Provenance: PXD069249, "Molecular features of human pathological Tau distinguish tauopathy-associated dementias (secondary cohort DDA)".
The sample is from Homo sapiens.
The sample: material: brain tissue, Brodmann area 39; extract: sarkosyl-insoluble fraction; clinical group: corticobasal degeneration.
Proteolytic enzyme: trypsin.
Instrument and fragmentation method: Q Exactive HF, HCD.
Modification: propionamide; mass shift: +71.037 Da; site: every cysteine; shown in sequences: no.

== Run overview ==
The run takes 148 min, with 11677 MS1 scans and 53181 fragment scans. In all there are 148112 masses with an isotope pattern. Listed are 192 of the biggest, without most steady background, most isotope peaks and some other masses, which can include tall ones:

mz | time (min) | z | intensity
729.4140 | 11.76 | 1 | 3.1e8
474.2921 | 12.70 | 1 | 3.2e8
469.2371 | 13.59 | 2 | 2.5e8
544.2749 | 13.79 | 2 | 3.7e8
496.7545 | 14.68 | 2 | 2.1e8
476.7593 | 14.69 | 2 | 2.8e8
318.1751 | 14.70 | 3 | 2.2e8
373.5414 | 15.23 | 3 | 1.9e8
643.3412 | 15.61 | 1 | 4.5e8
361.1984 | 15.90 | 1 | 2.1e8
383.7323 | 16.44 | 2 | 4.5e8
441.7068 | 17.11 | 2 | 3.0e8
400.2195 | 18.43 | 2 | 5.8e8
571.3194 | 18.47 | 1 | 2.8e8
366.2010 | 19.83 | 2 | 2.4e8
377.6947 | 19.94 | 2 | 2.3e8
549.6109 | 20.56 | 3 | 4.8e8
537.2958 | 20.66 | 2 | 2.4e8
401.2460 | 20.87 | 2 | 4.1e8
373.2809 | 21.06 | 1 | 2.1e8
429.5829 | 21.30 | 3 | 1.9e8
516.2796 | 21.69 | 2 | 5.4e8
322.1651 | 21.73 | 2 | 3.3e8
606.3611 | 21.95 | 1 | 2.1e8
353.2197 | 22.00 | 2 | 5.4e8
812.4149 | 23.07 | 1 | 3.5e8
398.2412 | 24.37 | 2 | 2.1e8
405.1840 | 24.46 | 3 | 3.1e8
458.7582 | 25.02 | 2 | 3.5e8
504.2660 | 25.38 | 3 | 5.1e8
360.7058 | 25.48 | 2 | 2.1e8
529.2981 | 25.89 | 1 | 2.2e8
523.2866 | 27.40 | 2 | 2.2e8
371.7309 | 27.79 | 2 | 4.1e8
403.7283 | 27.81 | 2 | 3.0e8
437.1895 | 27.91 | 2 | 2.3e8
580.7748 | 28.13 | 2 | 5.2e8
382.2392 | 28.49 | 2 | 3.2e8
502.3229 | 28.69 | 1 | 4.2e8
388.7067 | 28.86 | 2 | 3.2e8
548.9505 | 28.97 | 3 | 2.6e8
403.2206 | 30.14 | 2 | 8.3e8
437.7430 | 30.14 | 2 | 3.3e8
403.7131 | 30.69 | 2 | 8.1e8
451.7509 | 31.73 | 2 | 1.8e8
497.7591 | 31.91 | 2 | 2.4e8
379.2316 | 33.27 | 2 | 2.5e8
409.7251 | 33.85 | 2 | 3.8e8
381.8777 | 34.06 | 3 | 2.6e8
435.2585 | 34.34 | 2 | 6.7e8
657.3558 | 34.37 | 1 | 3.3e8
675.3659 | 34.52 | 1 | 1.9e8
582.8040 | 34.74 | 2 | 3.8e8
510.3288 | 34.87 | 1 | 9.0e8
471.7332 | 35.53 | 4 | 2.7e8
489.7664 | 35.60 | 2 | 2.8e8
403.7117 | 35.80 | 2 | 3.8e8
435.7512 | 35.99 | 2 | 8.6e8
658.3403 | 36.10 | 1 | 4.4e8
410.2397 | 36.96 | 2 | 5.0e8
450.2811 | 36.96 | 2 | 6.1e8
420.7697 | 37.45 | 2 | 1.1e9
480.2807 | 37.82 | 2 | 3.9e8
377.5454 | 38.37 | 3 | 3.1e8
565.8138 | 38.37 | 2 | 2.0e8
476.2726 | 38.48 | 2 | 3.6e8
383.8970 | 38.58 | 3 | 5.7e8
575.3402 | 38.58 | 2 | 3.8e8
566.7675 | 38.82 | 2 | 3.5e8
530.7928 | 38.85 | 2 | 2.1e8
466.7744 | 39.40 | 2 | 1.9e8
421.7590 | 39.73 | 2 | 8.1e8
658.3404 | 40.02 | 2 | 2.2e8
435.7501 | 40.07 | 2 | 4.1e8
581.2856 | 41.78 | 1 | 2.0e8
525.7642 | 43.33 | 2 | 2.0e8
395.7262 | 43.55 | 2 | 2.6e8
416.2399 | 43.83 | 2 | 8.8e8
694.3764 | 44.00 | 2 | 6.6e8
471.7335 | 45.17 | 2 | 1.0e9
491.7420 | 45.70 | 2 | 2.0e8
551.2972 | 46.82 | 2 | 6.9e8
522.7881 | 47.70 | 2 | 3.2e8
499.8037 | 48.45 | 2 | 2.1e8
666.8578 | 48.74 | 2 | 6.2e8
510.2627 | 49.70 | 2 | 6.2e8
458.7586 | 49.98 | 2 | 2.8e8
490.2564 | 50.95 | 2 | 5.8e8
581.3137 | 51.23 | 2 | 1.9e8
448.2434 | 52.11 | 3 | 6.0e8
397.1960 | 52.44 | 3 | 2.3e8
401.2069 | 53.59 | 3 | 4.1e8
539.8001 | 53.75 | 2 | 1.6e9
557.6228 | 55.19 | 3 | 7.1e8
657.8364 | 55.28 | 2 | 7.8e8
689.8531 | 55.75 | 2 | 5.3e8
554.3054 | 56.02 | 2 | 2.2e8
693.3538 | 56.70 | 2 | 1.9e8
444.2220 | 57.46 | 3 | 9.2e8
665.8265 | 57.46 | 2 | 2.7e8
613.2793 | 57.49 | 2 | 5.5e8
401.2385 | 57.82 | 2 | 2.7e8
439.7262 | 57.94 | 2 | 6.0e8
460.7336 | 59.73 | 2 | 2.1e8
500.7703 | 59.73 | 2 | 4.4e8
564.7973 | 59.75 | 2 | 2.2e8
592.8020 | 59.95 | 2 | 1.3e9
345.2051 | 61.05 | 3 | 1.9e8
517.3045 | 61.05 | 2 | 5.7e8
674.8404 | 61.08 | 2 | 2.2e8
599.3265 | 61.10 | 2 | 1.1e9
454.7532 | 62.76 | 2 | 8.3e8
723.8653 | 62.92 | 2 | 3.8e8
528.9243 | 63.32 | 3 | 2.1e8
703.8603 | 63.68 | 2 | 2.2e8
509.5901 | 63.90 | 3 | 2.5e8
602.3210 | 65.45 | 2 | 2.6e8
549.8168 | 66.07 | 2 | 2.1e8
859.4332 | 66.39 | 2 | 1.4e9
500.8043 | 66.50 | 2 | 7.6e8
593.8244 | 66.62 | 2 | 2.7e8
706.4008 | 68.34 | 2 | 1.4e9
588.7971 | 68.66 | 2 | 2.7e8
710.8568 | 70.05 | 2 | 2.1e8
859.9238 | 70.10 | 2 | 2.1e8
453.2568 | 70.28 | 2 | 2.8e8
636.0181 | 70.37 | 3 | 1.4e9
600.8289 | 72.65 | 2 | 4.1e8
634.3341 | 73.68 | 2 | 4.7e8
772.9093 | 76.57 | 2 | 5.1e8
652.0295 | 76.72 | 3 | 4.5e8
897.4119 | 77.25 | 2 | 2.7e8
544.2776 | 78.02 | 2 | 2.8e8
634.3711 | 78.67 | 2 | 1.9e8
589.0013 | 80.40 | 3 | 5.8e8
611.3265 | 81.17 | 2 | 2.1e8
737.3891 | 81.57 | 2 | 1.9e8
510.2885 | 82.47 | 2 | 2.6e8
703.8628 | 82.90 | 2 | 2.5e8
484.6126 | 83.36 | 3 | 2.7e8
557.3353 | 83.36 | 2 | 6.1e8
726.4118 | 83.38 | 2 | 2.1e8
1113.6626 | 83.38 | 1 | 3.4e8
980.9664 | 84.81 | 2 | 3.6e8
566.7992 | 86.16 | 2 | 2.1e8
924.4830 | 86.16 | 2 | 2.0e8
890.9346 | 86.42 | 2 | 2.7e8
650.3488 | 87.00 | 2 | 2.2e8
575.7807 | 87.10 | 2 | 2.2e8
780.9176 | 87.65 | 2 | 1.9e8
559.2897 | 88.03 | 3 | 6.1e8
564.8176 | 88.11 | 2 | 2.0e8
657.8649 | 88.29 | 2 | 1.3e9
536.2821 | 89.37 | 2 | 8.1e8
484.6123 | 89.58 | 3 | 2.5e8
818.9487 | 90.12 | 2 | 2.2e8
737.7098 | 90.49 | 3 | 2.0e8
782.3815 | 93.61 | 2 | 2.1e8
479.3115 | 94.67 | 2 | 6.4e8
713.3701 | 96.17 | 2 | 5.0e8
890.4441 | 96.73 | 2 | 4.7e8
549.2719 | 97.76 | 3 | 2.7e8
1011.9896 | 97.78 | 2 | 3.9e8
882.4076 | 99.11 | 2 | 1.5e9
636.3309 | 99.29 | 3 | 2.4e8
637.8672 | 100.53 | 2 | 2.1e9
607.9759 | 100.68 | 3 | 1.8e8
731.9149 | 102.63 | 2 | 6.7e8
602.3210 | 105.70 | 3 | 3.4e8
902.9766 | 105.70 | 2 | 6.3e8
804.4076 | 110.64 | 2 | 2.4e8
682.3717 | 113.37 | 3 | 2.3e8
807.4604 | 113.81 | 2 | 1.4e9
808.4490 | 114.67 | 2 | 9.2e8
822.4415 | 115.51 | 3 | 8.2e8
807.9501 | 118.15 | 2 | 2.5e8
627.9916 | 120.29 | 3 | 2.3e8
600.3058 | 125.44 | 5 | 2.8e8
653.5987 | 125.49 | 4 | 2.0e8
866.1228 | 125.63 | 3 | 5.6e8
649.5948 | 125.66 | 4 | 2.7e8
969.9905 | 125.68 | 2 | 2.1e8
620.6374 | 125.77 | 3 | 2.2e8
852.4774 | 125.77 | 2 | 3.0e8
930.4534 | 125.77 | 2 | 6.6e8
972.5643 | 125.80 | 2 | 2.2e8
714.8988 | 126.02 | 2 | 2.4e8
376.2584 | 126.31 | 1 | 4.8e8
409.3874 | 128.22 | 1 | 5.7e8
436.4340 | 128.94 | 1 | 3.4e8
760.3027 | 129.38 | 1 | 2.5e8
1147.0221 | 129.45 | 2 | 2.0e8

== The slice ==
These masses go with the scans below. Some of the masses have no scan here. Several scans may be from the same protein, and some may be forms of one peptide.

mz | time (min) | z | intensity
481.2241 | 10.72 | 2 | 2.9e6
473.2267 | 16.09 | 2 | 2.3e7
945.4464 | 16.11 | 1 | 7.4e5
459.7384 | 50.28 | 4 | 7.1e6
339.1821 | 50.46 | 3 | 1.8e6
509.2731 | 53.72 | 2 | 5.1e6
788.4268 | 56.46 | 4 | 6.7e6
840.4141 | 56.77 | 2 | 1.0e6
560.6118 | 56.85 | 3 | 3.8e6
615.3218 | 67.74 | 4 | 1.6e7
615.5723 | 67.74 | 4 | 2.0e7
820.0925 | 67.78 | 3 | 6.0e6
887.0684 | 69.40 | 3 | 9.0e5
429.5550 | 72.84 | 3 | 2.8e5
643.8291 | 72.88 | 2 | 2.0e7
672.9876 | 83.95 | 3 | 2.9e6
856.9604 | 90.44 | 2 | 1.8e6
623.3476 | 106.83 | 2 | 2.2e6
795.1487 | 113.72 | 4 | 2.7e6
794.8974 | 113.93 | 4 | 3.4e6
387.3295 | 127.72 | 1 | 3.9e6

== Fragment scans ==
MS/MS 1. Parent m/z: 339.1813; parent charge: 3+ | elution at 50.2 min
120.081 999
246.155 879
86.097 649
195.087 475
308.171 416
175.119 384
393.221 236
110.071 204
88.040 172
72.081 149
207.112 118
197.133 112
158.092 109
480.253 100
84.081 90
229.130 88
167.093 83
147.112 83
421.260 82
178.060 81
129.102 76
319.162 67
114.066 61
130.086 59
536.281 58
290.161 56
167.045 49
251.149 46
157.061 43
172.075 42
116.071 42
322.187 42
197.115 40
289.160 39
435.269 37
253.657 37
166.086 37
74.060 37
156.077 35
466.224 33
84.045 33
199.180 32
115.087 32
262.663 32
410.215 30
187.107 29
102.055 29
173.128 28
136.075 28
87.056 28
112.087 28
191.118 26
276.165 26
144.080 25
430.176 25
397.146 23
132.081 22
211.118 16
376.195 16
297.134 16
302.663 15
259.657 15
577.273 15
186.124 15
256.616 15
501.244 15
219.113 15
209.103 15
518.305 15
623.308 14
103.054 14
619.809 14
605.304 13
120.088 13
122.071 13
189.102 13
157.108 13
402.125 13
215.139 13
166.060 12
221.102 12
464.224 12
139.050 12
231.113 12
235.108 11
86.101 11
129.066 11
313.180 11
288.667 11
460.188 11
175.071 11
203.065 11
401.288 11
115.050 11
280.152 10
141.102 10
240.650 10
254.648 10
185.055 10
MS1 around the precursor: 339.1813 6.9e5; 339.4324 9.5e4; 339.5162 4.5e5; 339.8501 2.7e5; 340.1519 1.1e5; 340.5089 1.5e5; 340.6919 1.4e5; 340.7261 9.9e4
Plausible peptides:
1) GHLLDSFAR (confident)
Ions assigned: {"120.081": "immonium F", "246.155": "y2", "86.097": "immonium L/I", "195.087": "b2", "308.171": "b3", "175.119": "y1", "393.221": "y3", "110.071": "immonium H", "88.040": "immonium D", "207.112": "int SF-CO", "158.092": "y1-NH3", "480.253": "y4", "229.130": "y2-NH3", "167.093": "a2", "536.281": "b5", "290.161": "b3-H2O", "251.149": "int HL", "197.115": "y3 2+", "112.087": "immonium R-NH3", "191.118": "int FA-CO", "376.195": "y3-NH3", "577.273": "y5-H2O", "219.113": "int FA", "623.308": "b6", "605.304": "b6-H2O", "157.108": "y1-H2O", "235.108": "int SF", "175.071": "int DS-CO", "203.065": "int DS", "185.055": "int DS-H2O"}

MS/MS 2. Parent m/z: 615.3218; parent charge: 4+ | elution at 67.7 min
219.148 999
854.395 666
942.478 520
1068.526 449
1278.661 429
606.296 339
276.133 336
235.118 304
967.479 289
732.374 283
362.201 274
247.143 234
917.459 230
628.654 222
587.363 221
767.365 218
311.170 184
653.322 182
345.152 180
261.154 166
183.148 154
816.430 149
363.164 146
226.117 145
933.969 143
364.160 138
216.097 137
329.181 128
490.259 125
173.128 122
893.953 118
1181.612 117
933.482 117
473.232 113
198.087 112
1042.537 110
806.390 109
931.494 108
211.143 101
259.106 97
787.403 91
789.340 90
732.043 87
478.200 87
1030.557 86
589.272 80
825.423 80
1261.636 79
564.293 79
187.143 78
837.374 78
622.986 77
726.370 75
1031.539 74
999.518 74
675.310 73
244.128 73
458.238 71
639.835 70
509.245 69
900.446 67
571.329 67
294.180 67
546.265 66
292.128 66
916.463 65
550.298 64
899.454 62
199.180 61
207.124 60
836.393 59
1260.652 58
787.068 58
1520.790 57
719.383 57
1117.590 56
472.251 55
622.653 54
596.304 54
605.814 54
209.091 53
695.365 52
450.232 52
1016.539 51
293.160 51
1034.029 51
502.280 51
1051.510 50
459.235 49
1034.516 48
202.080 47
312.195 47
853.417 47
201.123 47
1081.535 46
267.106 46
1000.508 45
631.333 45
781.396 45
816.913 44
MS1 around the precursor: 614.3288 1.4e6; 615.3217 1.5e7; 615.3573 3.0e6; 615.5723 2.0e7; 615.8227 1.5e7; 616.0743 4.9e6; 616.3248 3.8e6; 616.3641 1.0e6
Plausible peptides:
1) VFQSLPHENKPLTLSNYQTNK (confident)
Ions assigned: {"219.148": "a2", "854.395": "y7", "942.478": "y16 2+", "1068.526": "y9", "1278.661": "y11", "606.296": "int PHENK", "276.133": "int FQ", "235.118": "int PH", "967.479": "y8", "362.201": "y3", "247.143": "b2", "628.654": "y16 3+", "767.365": "y6", "311.170": "int QSL-H2O", "653.322": "y5", "345.152": "int FQS-H2O", "261.154": "y2", "183.148": "int LP-CO", "363.164": "int FQS", "933.969": "y16-NH3 2+", "364.160": "int PHE", "216.097": "int QS", "329.181": "int QSL", "490.259": "y4", "173.128": "int SL-CO", "893.953": "y15 2+", "1181.612": "y10", "933.482": "y16-H2O 2+", "473.232": "y4-NH3", "198.087": "int QS-H2O", "1042.537": "y18 2+", "211.143": "int LP", "787.403": "y20 3+ iso1", "478.200": "int PHEN", "825.423": "y14 2+", "1261.636": "y11-NH3", "837.374": "y7-NH3", "244.128": "y2-NH3", "639.835": "y11 2+", "509.245": "int HENK", "292.128": "int YQ", "207.124": "int PH-CO", "787.068": "y20 3+", "1520.790": "y13", "472.251": "y4-H2O", "596.304": "y15 3+", "695.365": "y18 3+", "1034.029": "y18-NH3 2+", "202.080": "int SN", "201.123": "int SL", "267.106": "int HE", "816.913": "y14-NH3 2+"}

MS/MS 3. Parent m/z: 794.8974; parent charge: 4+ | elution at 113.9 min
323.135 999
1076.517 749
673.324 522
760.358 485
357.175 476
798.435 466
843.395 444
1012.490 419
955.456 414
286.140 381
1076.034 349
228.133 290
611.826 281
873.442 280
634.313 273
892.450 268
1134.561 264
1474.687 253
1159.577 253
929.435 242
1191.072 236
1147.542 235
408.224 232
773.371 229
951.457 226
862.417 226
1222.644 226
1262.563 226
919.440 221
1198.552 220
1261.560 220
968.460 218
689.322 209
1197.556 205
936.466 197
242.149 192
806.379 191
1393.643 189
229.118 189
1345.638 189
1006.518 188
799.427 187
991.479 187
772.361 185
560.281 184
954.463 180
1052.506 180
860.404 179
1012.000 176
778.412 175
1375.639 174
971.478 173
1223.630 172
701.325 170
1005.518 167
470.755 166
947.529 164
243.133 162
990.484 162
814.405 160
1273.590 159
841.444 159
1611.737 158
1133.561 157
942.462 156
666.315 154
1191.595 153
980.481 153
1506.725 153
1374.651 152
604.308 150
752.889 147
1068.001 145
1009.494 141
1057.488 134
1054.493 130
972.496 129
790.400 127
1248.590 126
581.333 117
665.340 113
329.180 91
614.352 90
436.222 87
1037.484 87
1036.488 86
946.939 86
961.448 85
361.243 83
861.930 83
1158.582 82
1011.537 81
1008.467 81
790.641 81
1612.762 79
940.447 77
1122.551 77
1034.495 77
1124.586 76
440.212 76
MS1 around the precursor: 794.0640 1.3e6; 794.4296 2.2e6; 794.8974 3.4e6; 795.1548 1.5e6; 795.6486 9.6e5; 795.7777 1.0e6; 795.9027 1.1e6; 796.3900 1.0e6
Plausible peptides:
1) QPNLETINLEWDHPEHPNGIM(+15.99)IGYTLK via the M+1 peak (fairly confident)
Ions assigned: {"323.135": "b3-NH3", "357.175": "int NLE", "1012.490": "y17 2+", "611.826": "y11 2+", "892.450": "b8-H2O", "1134.561": "b10-H2O", "1222.644": "y11", "919.440": "y16 2+", "968.460": "b16-H2O 2+", "1006.518": "b9-NH3", "778.412": "b7-H2O", "1005.518": "b9-H2O", "841.444": "y7", "1133.561": "y19 2+", "666.315": "b6-NH3", "980.481": "y17-CH4SO 2+", "1506.725": "b26-NH3 2+", "1068.001": "y18-H2O 2+", "790.400": "p-NH3 4+", "581.333": "y5", "329.180": "int TIN", "436.222": "b4-NH3", "361.243": "y3", "861.930": "y15 2+", "1011.537": "y9"}

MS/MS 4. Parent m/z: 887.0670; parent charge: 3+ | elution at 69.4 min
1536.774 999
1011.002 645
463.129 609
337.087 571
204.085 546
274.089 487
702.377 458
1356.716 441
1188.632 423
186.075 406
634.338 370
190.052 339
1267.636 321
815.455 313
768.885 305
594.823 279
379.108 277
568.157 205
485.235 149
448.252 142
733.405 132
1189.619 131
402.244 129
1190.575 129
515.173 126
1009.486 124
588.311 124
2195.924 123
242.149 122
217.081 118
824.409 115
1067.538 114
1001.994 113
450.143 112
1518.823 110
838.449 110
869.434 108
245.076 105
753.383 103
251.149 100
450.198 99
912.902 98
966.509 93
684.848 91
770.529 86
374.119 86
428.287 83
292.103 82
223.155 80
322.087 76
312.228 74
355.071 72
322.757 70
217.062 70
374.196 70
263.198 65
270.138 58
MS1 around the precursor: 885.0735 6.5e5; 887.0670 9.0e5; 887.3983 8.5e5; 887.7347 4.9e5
Plausible peptides:
1) (+42.01)-M(+15.99)M(+15.99)CGAPSATQPATAETQHIADQVR (fairly confident)
Ions assigned: {"1536.774": "y14", "1011.002": "y19 2+", "337.087": "b2", "190.052": "b1", "1267.636": "y11", "768.885": "y14 2+", "379.108": "int M(+15.99)CG", "568.157": "b4", "485.235": "int PSATQ", "402.244": "y3", "588.311": "y5", "824.409": "y15-NH3 2+", "1001.994": "y19-H2O 2+", "450.143": "int M(+15.99)CGA", "838.449": "y7", "966.509": "y8", "684.848": "y12 2+"}

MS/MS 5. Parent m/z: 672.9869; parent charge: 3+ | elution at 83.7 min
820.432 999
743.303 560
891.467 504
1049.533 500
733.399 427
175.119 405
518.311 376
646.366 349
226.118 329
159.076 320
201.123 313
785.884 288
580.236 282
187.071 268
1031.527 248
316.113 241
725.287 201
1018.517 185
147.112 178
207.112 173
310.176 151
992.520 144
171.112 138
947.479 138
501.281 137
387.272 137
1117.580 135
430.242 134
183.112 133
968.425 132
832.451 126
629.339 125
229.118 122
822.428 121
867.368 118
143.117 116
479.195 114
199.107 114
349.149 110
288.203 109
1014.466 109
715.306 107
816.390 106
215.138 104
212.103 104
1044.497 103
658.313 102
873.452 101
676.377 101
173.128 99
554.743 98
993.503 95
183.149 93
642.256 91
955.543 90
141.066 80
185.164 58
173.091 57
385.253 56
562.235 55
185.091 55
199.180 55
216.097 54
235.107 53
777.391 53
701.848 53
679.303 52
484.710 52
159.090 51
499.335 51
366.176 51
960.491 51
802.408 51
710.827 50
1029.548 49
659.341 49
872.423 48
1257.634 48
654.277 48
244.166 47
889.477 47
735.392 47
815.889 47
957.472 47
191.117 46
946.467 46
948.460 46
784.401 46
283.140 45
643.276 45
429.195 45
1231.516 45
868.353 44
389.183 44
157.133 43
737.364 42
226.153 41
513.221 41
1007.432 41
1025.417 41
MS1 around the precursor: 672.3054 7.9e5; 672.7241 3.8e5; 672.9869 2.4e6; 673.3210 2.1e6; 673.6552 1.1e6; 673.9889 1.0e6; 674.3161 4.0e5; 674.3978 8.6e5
Plausible peptides:
1) TPSFM(+15.99)YPQGTASSQMVLR (confident)
Ions assigned: {"820.432": "y7", "743.303": "b6", "891.467": "y8", "1049.533": "y10", "733.399": "y6", "175.119": "y1", "518.311": "y4", "646.366": "y5", "226.118": "int PQ", "159.076": "int GT", "580.236": "b5", "1031.527": "y10-H2O", "725.287": "b6-H2O", "207.112": "int SF-CO", "992.520": "y9", "171.112": "a2", "501.281": "y4-NH3", "387.272": "y3", "968.425": "b8", "629.339": "y5-NH3", "479.195": "int PSFM(+15.99)", "199.107": "b2", "288.203": "y2", "715.306": "a6", "873.452": "y8-H2O", "642.256": "int PSFM(+15.99)Y", "141.066": "int GT-H2O", "173.091": "int TA", "562.235": "b5-H2O", "185.091": "int PS", "216.097": "int SQ", "235.107": "int SF", "679.303": "b6-CH4SO", "1257.634": "y12-NH3", "283.140": "int PQG", "389.183": "int YPQ", "1007.432": "b9-H2O"}
Looks chimeric with: EVVADSVWVDVK (2+, m/z 673.35): y1 147.112, b2 229.118, y7 832.451, y8 947.479, y9 1018.517, y10 1117.580

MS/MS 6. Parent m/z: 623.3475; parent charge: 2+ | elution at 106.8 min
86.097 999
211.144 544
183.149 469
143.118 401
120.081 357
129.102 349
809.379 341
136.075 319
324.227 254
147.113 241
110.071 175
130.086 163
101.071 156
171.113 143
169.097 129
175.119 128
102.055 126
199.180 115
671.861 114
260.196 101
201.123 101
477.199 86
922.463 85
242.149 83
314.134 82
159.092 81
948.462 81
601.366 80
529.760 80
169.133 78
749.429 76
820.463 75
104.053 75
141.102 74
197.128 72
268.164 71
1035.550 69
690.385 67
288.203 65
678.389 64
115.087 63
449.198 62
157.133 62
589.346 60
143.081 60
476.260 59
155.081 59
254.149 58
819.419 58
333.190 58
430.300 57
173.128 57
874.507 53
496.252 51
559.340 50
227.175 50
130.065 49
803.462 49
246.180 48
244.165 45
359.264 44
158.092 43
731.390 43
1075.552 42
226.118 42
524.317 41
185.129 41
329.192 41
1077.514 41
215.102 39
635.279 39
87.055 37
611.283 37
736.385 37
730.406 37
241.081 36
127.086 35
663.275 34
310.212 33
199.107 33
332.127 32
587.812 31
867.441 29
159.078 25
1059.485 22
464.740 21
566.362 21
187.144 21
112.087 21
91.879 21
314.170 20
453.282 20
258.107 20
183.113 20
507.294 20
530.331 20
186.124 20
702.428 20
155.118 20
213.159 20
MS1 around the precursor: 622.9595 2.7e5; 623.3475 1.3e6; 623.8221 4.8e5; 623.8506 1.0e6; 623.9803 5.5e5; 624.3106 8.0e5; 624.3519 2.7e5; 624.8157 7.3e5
Plausible peptides:
1) PLIIPTDYWK (confident)
Ions assigned: {"86.097": "immonium L/I", "211.144": "b2", "183.149": "a2", "129.102": "y1-H2O", "809.379": "y6", "136.075": "immonium Y", "324.227": "b3", "147.113": "y1", "130.086": "y1-NH3", "477.199": "int PTDY", "922.463": "y7", "314.134": "int PTD", "159.092": "immonium W", "1035.550": "y8", "333.190": "y2", "496.252": "y3", "611.283": "y4", "663.275": "int PTDYW"}

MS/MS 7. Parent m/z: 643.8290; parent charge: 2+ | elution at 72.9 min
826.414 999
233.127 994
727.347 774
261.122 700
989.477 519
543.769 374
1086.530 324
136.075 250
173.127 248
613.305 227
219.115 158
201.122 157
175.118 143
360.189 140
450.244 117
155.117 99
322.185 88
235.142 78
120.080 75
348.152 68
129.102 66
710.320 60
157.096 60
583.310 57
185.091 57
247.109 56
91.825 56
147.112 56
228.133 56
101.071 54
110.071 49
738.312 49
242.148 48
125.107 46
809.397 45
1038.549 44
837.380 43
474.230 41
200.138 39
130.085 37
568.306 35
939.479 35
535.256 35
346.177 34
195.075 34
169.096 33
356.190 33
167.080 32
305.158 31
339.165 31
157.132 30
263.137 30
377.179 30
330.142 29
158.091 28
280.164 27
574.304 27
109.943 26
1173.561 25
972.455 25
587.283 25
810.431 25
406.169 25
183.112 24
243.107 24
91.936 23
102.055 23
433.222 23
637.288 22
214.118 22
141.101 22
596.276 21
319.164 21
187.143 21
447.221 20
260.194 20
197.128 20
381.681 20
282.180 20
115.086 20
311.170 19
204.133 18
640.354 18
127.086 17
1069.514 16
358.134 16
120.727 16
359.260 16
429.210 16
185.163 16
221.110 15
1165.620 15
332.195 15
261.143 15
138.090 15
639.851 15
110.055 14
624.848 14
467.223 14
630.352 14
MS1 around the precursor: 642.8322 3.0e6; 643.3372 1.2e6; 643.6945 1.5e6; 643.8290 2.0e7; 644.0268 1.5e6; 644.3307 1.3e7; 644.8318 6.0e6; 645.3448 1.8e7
Plausible peptides:
1) LSPYVNYQFR (confident)
Ions assigned: {"826.414": "y6", "233.127": "int PY-CO", "727.347": "y5", "261.122": "int PY", "989.477": "y7", "543.769": "y8 2+", "1086.530": "y8", "136.075": "immonium Y", "173.127": "a2", "613.305": "y4", "201.122": "b2", "175.118": "y1", "360.189": "int PYV", "450.244": "y3", "322.185": "y2", "235.142": "int YV-CO", "120.080": "immonium F", "348.152": "int SPY", "710.320": "y5-NH3", "157.096": "int SP-CO", "185.091": "int SP", "101.071": "immonium Q", "809.397": "y6-NH3", "474.230": "int PYVN", "535.256": "y8-NH3 2+", "167.080": "int SP-H2O", "305.158": "y2-NH3", "263.137": "int YV", "377.179": "int YVN", "330.142": "int SPY-H2O", "158.091": "y1-NH3", "280.164": "b3-H2O", "1173.561": "y9", "972.455": "y7-NH3", "587.283": "y9 2+", "406.169": "int NYQ", "183.112": "b2-H2O", "214.118": "int VN", "596.276": "y4-NH3", "447.221": "int SPYV"}

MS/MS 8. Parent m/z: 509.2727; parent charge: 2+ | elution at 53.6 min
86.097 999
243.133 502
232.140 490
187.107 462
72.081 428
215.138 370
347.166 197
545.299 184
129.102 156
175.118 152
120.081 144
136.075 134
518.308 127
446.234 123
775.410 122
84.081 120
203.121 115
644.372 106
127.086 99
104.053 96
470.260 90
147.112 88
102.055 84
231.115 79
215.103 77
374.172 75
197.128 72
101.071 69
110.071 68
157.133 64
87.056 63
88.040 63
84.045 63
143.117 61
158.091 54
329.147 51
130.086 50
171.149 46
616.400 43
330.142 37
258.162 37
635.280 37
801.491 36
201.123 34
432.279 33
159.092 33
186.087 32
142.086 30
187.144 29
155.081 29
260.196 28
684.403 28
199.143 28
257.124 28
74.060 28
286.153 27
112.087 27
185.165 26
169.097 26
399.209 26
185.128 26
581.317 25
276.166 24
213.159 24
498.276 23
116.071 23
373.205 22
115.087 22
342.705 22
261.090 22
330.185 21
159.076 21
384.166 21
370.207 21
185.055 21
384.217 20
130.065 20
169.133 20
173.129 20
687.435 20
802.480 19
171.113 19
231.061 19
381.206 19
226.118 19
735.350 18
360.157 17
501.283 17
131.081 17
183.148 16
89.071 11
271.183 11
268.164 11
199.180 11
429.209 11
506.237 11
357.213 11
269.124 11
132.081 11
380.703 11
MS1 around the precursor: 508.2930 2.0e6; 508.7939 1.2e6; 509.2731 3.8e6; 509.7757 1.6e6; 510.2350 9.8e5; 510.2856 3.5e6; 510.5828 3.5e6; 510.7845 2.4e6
Plausible peptides:
1) LEMVVVN(+0.98)GR (confident)
Ions assigned: {"86.097": "immonium L/I", "243.133": "b2", "232.140": "y2", "187.107": "int VN(+0.98)-CO", "72.081": "immonium V", "215.138": "a2", "347.166": "y3", "545.299": "y5", "175.118": "y1", "446.234": "y4", "775.410": "y7", "203.121": "int MV-CO", "644.372": "y6", "104.053": "immonium M", "102.055": "immonium E", "231.115": "int MV", "215.103": "int VN(+0.98)", "374.172": "b3", "84.045": "immonium E-H2O", "158.091": "y1-NH3", "171.149": "int VV-CO", "330.142": "y3-NH3", "199.143": "int VV", "112.087": "immonium R-NH3", "261.090": "int EM", "330.185": "int MVV", "360.157": "int EMV", "429.209": "y4-NH3"}

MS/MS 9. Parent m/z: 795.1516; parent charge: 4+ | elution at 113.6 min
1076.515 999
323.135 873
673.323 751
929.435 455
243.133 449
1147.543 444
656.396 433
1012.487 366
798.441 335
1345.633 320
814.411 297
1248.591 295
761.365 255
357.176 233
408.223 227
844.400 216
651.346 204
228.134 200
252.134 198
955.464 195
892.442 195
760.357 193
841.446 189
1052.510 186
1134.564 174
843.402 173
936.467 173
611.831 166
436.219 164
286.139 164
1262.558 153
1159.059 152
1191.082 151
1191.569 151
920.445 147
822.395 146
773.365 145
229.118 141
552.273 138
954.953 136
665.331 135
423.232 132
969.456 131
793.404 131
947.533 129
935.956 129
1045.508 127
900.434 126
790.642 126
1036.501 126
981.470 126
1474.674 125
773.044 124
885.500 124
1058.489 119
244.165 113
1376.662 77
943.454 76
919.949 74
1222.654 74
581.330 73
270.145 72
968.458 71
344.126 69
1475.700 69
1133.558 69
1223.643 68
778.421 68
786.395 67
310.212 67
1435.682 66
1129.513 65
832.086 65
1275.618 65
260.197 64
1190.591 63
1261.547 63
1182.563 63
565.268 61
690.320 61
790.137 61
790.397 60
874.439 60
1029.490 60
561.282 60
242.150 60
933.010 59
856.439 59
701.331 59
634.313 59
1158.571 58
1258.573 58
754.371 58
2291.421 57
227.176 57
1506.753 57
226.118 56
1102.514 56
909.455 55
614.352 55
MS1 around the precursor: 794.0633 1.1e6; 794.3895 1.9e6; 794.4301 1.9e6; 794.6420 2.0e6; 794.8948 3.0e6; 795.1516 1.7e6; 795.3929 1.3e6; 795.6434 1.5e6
Plausible peptides:
1) QPNLETINLEWDHPEHPNGIM(+15.99)IGYTLK via the M+2 peak (fairly confident)
Ions assigned: {"323.135": "b3-NH3", "1012.487": "y17 2+", "357.176": "int NLE", "844.400": "b14 2+", "892.442": "b8-H2O", "841.446": "y7", "1134.564": "b10-H2O", "611.831": "y11 2+", "436.219": "b4-NH3", "1159.059": "b20-H2O 2+", "665.331": "b6-H2O", "793.404": "y14 2+", "790.642": "p-NH3 4+ iso1", "1222.654": "y11", "581.330": "y5", "968.458": "b16-H2O 2+", "1475.700": "y25 2+", "1133.558": "y19 2+", "778.421": "b7-H2O", "1435.682": "b12-H2O", "260.197": "y2", "1190.591": "y20 2+", "565.268": "b5-NH3", "790.137": "p-H2O 4+", "790.397": "p-NH3 4+", "1158.571": "y20-CH4SO 2+", "226.118": "b2", "1102.514": "b19-H2O 2+"}

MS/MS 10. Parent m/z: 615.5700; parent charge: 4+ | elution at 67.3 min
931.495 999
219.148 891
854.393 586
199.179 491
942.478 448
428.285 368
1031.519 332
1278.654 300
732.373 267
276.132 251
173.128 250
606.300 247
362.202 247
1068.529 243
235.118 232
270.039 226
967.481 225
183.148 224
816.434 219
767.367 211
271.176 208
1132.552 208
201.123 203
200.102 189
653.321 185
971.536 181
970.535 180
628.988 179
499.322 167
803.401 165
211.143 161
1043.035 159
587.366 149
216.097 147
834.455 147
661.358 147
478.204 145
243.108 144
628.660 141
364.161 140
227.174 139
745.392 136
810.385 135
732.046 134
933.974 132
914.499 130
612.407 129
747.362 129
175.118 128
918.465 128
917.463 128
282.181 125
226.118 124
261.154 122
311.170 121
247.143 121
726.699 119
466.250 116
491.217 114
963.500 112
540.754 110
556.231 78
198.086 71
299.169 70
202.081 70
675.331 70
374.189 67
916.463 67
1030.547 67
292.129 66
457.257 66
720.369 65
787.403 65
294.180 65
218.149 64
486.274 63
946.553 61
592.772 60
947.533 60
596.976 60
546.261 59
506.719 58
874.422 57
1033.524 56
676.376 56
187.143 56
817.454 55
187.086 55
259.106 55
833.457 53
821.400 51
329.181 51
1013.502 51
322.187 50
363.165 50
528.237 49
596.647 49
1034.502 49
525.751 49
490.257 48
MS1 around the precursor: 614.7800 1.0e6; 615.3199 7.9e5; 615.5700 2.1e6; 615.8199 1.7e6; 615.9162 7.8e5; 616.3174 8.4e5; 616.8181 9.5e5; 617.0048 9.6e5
Plausible peptides:
1) VFQSLPHENKPLTLSNYQTNK via the M+1 peak (tentative)
2) VFQ(+0.98)SLPHENKPLTLSNYQTNK (doubtful)
3) VFQSLPHEN(+0.98)KPLTLSNYQTNK (doubtful)
Ions assigned (first sequence): {"219.148": "a2", "854.393": "y7", "942.478": "y16 2+", "1278.654": "y11", "606.300": "int PHENK", "362.202": "y3", "1068.529": "y9", "967.481": "y8", "767.367": "y6", "653.321": "y5", "478.204": "int PHEN", "628.660": "y16 3+", "364.161": "int PHE", "933.974": "y16-NH3 2+", "261.154": "y2", "311.170": "int QSL-H2O", "247.143": "b2", "1033.524": "y18-H2O 2+", "329.181": "int QSL", "363.165": "int FQS", "1034.502": "b9-H2O", "490.257": "y4"}

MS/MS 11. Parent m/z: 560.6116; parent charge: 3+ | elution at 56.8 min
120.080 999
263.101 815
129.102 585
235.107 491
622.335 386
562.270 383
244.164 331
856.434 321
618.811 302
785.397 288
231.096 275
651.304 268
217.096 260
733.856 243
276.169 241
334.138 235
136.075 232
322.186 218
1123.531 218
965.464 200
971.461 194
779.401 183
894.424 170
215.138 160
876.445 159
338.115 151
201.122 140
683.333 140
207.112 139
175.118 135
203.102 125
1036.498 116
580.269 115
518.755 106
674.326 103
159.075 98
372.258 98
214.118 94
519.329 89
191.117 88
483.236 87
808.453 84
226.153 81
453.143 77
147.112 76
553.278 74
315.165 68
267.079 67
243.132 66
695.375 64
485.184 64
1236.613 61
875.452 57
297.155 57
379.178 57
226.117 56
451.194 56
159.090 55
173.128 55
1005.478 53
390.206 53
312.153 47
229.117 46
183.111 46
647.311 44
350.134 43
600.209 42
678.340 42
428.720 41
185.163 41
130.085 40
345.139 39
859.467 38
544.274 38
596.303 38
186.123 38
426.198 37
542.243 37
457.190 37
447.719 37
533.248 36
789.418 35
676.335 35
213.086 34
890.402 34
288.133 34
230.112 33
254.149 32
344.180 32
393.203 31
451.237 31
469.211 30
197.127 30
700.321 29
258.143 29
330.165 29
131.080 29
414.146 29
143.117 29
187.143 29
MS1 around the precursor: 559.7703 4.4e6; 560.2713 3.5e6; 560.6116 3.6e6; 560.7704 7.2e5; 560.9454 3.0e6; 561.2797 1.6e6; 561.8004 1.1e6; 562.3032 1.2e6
Plausible peptides:
1) GGVTEISAADKAEEFR (confident)
Ions assigned: {"120.080": "immonium F", "562.270": "y10 2+", "618.811": "y11 2+", "651.304": "y5", "733.856": "y13 2+", "322.186": "y2", "1123.531": "y10", "965.464": "y8", "779.401": "y6", "894.424": "y7", "683.333": "y12 2+", "175.118": "y1", "1036.498": "y9", "580.269": "y4", "518.755": "y9 2+", "674.326": "y12-H2O 2+", "214.118": "b3", "483.236": "y8 2+", "315.165": "b4", "1236.613": "y11", "297.155": "b4-H2O", "226.117": "y3 2+", "390.206": "y6 2+", "312.153": "int VTE-H2O", "345.139": "int SAAD", "186.123": "a3", "426.198": "b5-H2O", "447.719": "y7 2+", "230.112": "int SAA", "344.180": "int TEI", "258.143": "int GVT", "330.165": "int VTE"}

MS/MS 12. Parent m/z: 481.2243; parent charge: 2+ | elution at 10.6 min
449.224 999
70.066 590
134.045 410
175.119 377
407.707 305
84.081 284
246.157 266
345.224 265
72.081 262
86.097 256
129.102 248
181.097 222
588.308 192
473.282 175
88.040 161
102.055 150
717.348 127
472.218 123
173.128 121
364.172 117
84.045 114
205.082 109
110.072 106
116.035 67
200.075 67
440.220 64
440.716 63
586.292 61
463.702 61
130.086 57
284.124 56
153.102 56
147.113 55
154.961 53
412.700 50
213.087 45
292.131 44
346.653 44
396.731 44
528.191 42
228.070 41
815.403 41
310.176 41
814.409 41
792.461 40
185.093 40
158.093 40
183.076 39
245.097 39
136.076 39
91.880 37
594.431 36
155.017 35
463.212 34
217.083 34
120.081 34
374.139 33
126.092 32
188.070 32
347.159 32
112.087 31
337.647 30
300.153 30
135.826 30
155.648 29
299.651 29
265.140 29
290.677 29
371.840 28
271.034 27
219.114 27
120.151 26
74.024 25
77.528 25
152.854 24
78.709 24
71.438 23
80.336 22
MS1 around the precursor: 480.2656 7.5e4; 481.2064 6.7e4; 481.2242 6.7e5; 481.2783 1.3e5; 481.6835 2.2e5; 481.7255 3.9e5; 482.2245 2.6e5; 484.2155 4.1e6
Plausible peptides:
1) M(+15.99)PEDQVAR (confident)
Ions assigned: {"449.224": "p-CH4SO 2+", "70.066": "immonium P", "175.119": "y1", "407.707": "y7 2+", "246.157": "y2", "345.224": "y3", "72.081": "immonium V", "181.097": "b2-CH4SO", "588.308": "y5", "473.282": "y4", "88.040": "immonium D", "102.055": "immonium E", "717.348": "y6", "472.218": "p-H2O 2+", "84.045": "immonium E-H2O", "814.409": "y7", "158.093": "y1-NH3", "245.097": "b2", "374.139": "b3", "112.087": "immonium R-NH3"}

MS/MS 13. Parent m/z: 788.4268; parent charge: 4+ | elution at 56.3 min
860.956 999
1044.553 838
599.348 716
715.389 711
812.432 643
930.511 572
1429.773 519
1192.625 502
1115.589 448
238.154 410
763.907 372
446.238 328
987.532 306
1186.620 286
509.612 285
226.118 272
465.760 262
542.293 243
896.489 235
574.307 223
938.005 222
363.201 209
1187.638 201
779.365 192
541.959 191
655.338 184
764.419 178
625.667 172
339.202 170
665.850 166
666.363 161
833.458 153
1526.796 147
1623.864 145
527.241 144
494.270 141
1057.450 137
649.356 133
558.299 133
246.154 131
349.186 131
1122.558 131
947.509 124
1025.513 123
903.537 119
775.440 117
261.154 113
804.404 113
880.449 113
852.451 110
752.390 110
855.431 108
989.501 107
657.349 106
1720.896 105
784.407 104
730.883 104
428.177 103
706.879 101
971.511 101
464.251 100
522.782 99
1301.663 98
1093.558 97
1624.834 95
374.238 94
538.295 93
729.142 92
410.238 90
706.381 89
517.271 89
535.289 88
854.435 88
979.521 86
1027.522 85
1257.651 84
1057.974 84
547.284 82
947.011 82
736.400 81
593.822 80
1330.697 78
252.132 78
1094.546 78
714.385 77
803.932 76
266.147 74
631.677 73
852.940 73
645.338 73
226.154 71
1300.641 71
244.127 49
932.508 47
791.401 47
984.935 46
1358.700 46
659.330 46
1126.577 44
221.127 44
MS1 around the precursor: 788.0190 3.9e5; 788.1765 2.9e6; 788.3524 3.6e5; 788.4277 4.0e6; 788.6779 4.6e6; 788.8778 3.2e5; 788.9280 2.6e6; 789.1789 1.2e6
Plausible peptides: unknown

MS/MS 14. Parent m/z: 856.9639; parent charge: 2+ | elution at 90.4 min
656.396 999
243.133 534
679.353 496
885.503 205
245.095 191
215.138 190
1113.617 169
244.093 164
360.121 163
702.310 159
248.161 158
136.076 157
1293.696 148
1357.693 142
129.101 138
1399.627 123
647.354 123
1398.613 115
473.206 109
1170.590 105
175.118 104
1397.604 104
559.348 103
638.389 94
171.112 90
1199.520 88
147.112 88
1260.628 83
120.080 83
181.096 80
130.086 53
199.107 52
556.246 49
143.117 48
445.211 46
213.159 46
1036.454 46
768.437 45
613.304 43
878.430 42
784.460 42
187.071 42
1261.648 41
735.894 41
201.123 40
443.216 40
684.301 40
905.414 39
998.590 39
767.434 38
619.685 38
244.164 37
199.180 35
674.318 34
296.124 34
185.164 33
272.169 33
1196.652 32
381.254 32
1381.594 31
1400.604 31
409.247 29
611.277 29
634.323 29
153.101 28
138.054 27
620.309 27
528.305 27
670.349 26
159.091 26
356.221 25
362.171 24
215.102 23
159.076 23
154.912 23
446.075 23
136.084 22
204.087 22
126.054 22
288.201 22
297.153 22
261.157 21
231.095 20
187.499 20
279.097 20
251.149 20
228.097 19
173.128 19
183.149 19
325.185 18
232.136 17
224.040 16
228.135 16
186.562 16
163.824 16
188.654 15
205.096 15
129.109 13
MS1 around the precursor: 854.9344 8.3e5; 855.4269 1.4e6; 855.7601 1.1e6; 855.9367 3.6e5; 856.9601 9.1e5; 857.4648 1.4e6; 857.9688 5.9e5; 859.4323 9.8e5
Plausible peptides:
1) IEIPM(+15.99)DLTQPPTITK (confident)
Ions assigned: {"656.396": "y6", "243.133": "b2", "679.353": "y12 2+", "885.503": "y8", "245.095": "int PM(+15.99)", "215.138": "a2", "1113.617": "y10", "360.121": "int PM(+15.99)D", "702.310": "int PM(+15.99)DLTQ", "248.161": "y2", "1293.696": "y12-CH4SO", "1357.693": "y12", "129.101": "y1-H2O", "647.354": "y12-CH4SO 2+", "473.206": "int IPM(+15.99)D", "559.348": "y5", "638.389": "y6-H2O", "171.112": "int PT-CO", "147.112": "y1", "1260.628": "y11", "181.096": "int PT-H2O", "130.086": "y1-NH3", "199.107": "int PT", "784.460": "y7", "735.894": "y13 2+", "998.590": "y9", "767.434": "y7-NH3", "1196.652": "y11-CH4SO", "409.247": "int PPTI", "670.349": "y12-H2O 2+", "356.221": "b3"}

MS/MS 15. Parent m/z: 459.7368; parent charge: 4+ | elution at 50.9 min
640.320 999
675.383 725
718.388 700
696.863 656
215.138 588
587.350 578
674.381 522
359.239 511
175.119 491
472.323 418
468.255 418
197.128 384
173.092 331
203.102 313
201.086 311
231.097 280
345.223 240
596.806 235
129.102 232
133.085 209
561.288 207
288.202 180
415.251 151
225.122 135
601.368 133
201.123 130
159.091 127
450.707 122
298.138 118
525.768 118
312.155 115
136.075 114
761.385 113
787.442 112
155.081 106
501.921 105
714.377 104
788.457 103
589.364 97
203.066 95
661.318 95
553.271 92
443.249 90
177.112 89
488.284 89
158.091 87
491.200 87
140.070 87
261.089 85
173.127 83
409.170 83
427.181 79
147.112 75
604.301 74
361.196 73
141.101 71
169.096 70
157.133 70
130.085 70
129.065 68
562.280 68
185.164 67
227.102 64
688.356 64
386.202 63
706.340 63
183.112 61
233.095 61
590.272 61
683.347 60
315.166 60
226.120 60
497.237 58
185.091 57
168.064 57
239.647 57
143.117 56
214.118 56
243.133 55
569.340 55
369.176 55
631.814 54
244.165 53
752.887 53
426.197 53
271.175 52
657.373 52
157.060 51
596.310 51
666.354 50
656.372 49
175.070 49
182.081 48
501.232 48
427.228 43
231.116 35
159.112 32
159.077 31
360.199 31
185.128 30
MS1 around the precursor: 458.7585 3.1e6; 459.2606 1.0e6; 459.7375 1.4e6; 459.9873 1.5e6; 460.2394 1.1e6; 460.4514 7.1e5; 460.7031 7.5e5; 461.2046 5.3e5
Compared with scan 11, this peptide measures about 156.11 Da heavier. The peaks in common include scan 11's b3, b4 and y1. Moved by the same mass, divided by the ion's charge: scan 11's y6 2+ to 468.255 (y7 2+ here), y7 2+ to 525.768 (y8 2+ here), y8 2+ to 561.288 (y9 2+ here), y9 2+ to 596.806 (y10 2+ here), y10 2+ to 640.320 (y11 2+ here).
Plausible peptides:
1) GGVTEISAADKAEEFRR (confident)
Ions assigned: {"640.320": "y11 2+", "696.863": "y12 2+", "175.119": "y1", "468.255": "y7 2+", "596.806": "y10 2+", "561.288": "y9 2+", "525.768": "y8 2+", "761.385": "y13 2+", "443.249": "int VTEI", "158.091": "y1-NH3", "688.356": "y12-NH3 2+", "386.202": "int AADK", "315.166": "b4", "239.647": "y3 2+", "214.118": "b3", "631.814": "y11-NH3 2+", "426.197": "b5-H2O"}
Looks chimeric with: ELSDIALR (2+, m/z 458.76): b2 243.133, y2 288.202, y3 359.239, y4 472.323, y5 587.350, y6 674.381

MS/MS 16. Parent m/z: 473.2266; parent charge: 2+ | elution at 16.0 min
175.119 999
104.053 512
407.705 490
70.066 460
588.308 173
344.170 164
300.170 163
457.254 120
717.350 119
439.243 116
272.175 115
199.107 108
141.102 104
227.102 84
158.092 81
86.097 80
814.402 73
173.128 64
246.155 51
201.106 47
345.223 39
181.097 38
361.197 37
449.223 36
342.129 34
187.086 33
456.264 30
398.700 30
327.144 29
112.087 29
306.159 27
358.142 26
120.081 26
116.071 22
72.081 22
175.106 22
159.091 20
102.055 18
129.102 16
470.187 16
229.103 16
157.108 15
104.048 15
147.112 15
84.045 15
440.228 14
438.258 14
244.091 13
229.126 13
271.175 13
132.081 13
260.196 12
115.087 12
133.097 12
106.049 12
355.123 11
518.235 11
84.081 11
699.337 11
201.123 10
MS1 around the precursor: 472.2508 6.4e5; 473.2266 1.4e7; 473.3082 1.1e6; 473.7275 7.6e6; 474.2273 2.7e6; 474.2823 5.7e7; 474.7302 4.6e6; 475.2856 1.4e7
Relative to scan 12, the neutral mass is about 16.00 Da lighter. Recurring here: that scan's y1, y2, y3, y5, y6, y7 and y7 2+. Shifted by that mass: that scan's b3 to 358.142.
Plausible peptides:
1) MPEDQVAR (confident)
Ions assigned: {"175.119": "y1", "104.053": "immonium M", "407.705": "y7 2+", "70.066": "immonium P", "588.308": "y5", "717.350": "y6", "199.107": "int PE-CO", "227.102": "int PE", "158.092": "y1-NH3", "814.402": "y7", "246.155": "y2", "201.106": "a2", "345.223": "y3", "342.129": "int PED", "398.700": "y7-H2O 2+", "112.087": "immonium R-NH3", "358.142": "b3", "72.081": "immonium V", "102.055": "immonium E", "470.187": "int PEDQ", "157.108": "y1-H2O", "84.045": "immonium E-H2O", "244.091": "int DQ", "229.126": "y2-NH3", "699.337": "y6-H2O"}

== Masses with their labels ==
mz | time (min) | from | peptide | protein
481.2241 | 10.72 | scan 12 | M(+15.99)PEDQVAR | NFASC
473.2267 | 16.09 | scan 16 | MPEDQVAR | NFASC
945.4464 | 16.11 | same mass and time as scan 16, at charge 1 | MPEDQVAR | NFASC
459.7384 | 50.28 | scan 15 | GGVTEISAADKAEEFRR | XPNPEP1
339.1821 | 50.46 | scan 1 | GHLLDSFAR | XPNPEP1
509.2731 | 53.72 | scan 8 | LEMVVVN(+0.98)GR | NFASC
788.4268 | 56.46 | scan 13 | unknown | -
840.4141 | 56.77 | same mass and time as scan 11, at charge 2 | GGVTEISAADKAEEFR | XPNPEP1
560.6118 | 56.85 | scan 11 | GGVTEISAADKAEEFR | XPNPEP1
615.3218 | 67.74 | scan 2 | VFQSLPHENKPLTLSNYQTNK | CSTB
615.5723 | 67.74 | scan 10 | VFQSLPHENKPLTLSNYQTNK via the M+1 peak (modification uncertain) | CSTB
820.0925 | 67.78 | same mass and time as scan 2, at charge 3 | VFQSLPHENKPLTLSNYQTNK | CSTB
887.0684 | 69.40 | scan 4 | (+42.01)-M(+15.99)M(+15.99)CGAPSATQPATAETQHIADQVR | CSTB
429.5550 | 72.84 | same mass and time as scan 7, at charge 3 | LSPYVNYQFR | NFASC
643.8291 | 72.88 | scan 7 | LSPYVNYQFR | NFASC
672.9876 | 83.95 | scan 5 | TPSFM(+15.99)YPQGTASSQMVLR | NFASC
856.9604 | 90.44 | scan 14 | IEIPM(+15.99)DLTQPPTITK | a variant or close relative of NFASC
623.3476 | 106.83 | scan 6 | PLIIPTDYWK | XPNPEP1
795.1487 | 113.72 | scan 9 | QPNLETINLEWDHPEHPNGIM(+15.99)IGYTLK via the M+2 peak | NFASC
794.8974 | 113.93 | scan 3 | QPNLETINLEWDHPEHPNGIM(+15.99)IGYTLK via the M+1 peak | NFASC
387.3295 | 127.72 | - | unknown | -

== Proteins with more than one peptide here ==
- Scans 1, 6, 11 and 15: 4 peptides of Xaa-Pro aminopeptidase 1 (XPNPEP1, Q9NQW7). These scans cover residues 121-130, 355-371 and 465-473 of its 623 residues.
- Scans 2, 4 and 10: 2 peptides of Cystatin-B (CSTB, P04080). These scans cover residues 1-24 and 69-89 of its 98 residues.
- Scans 3, 5, 7, 8, 9, 12, 14 and 16: 6 peptides of Neurofascin (NFASC, O94856) or of its close relatives.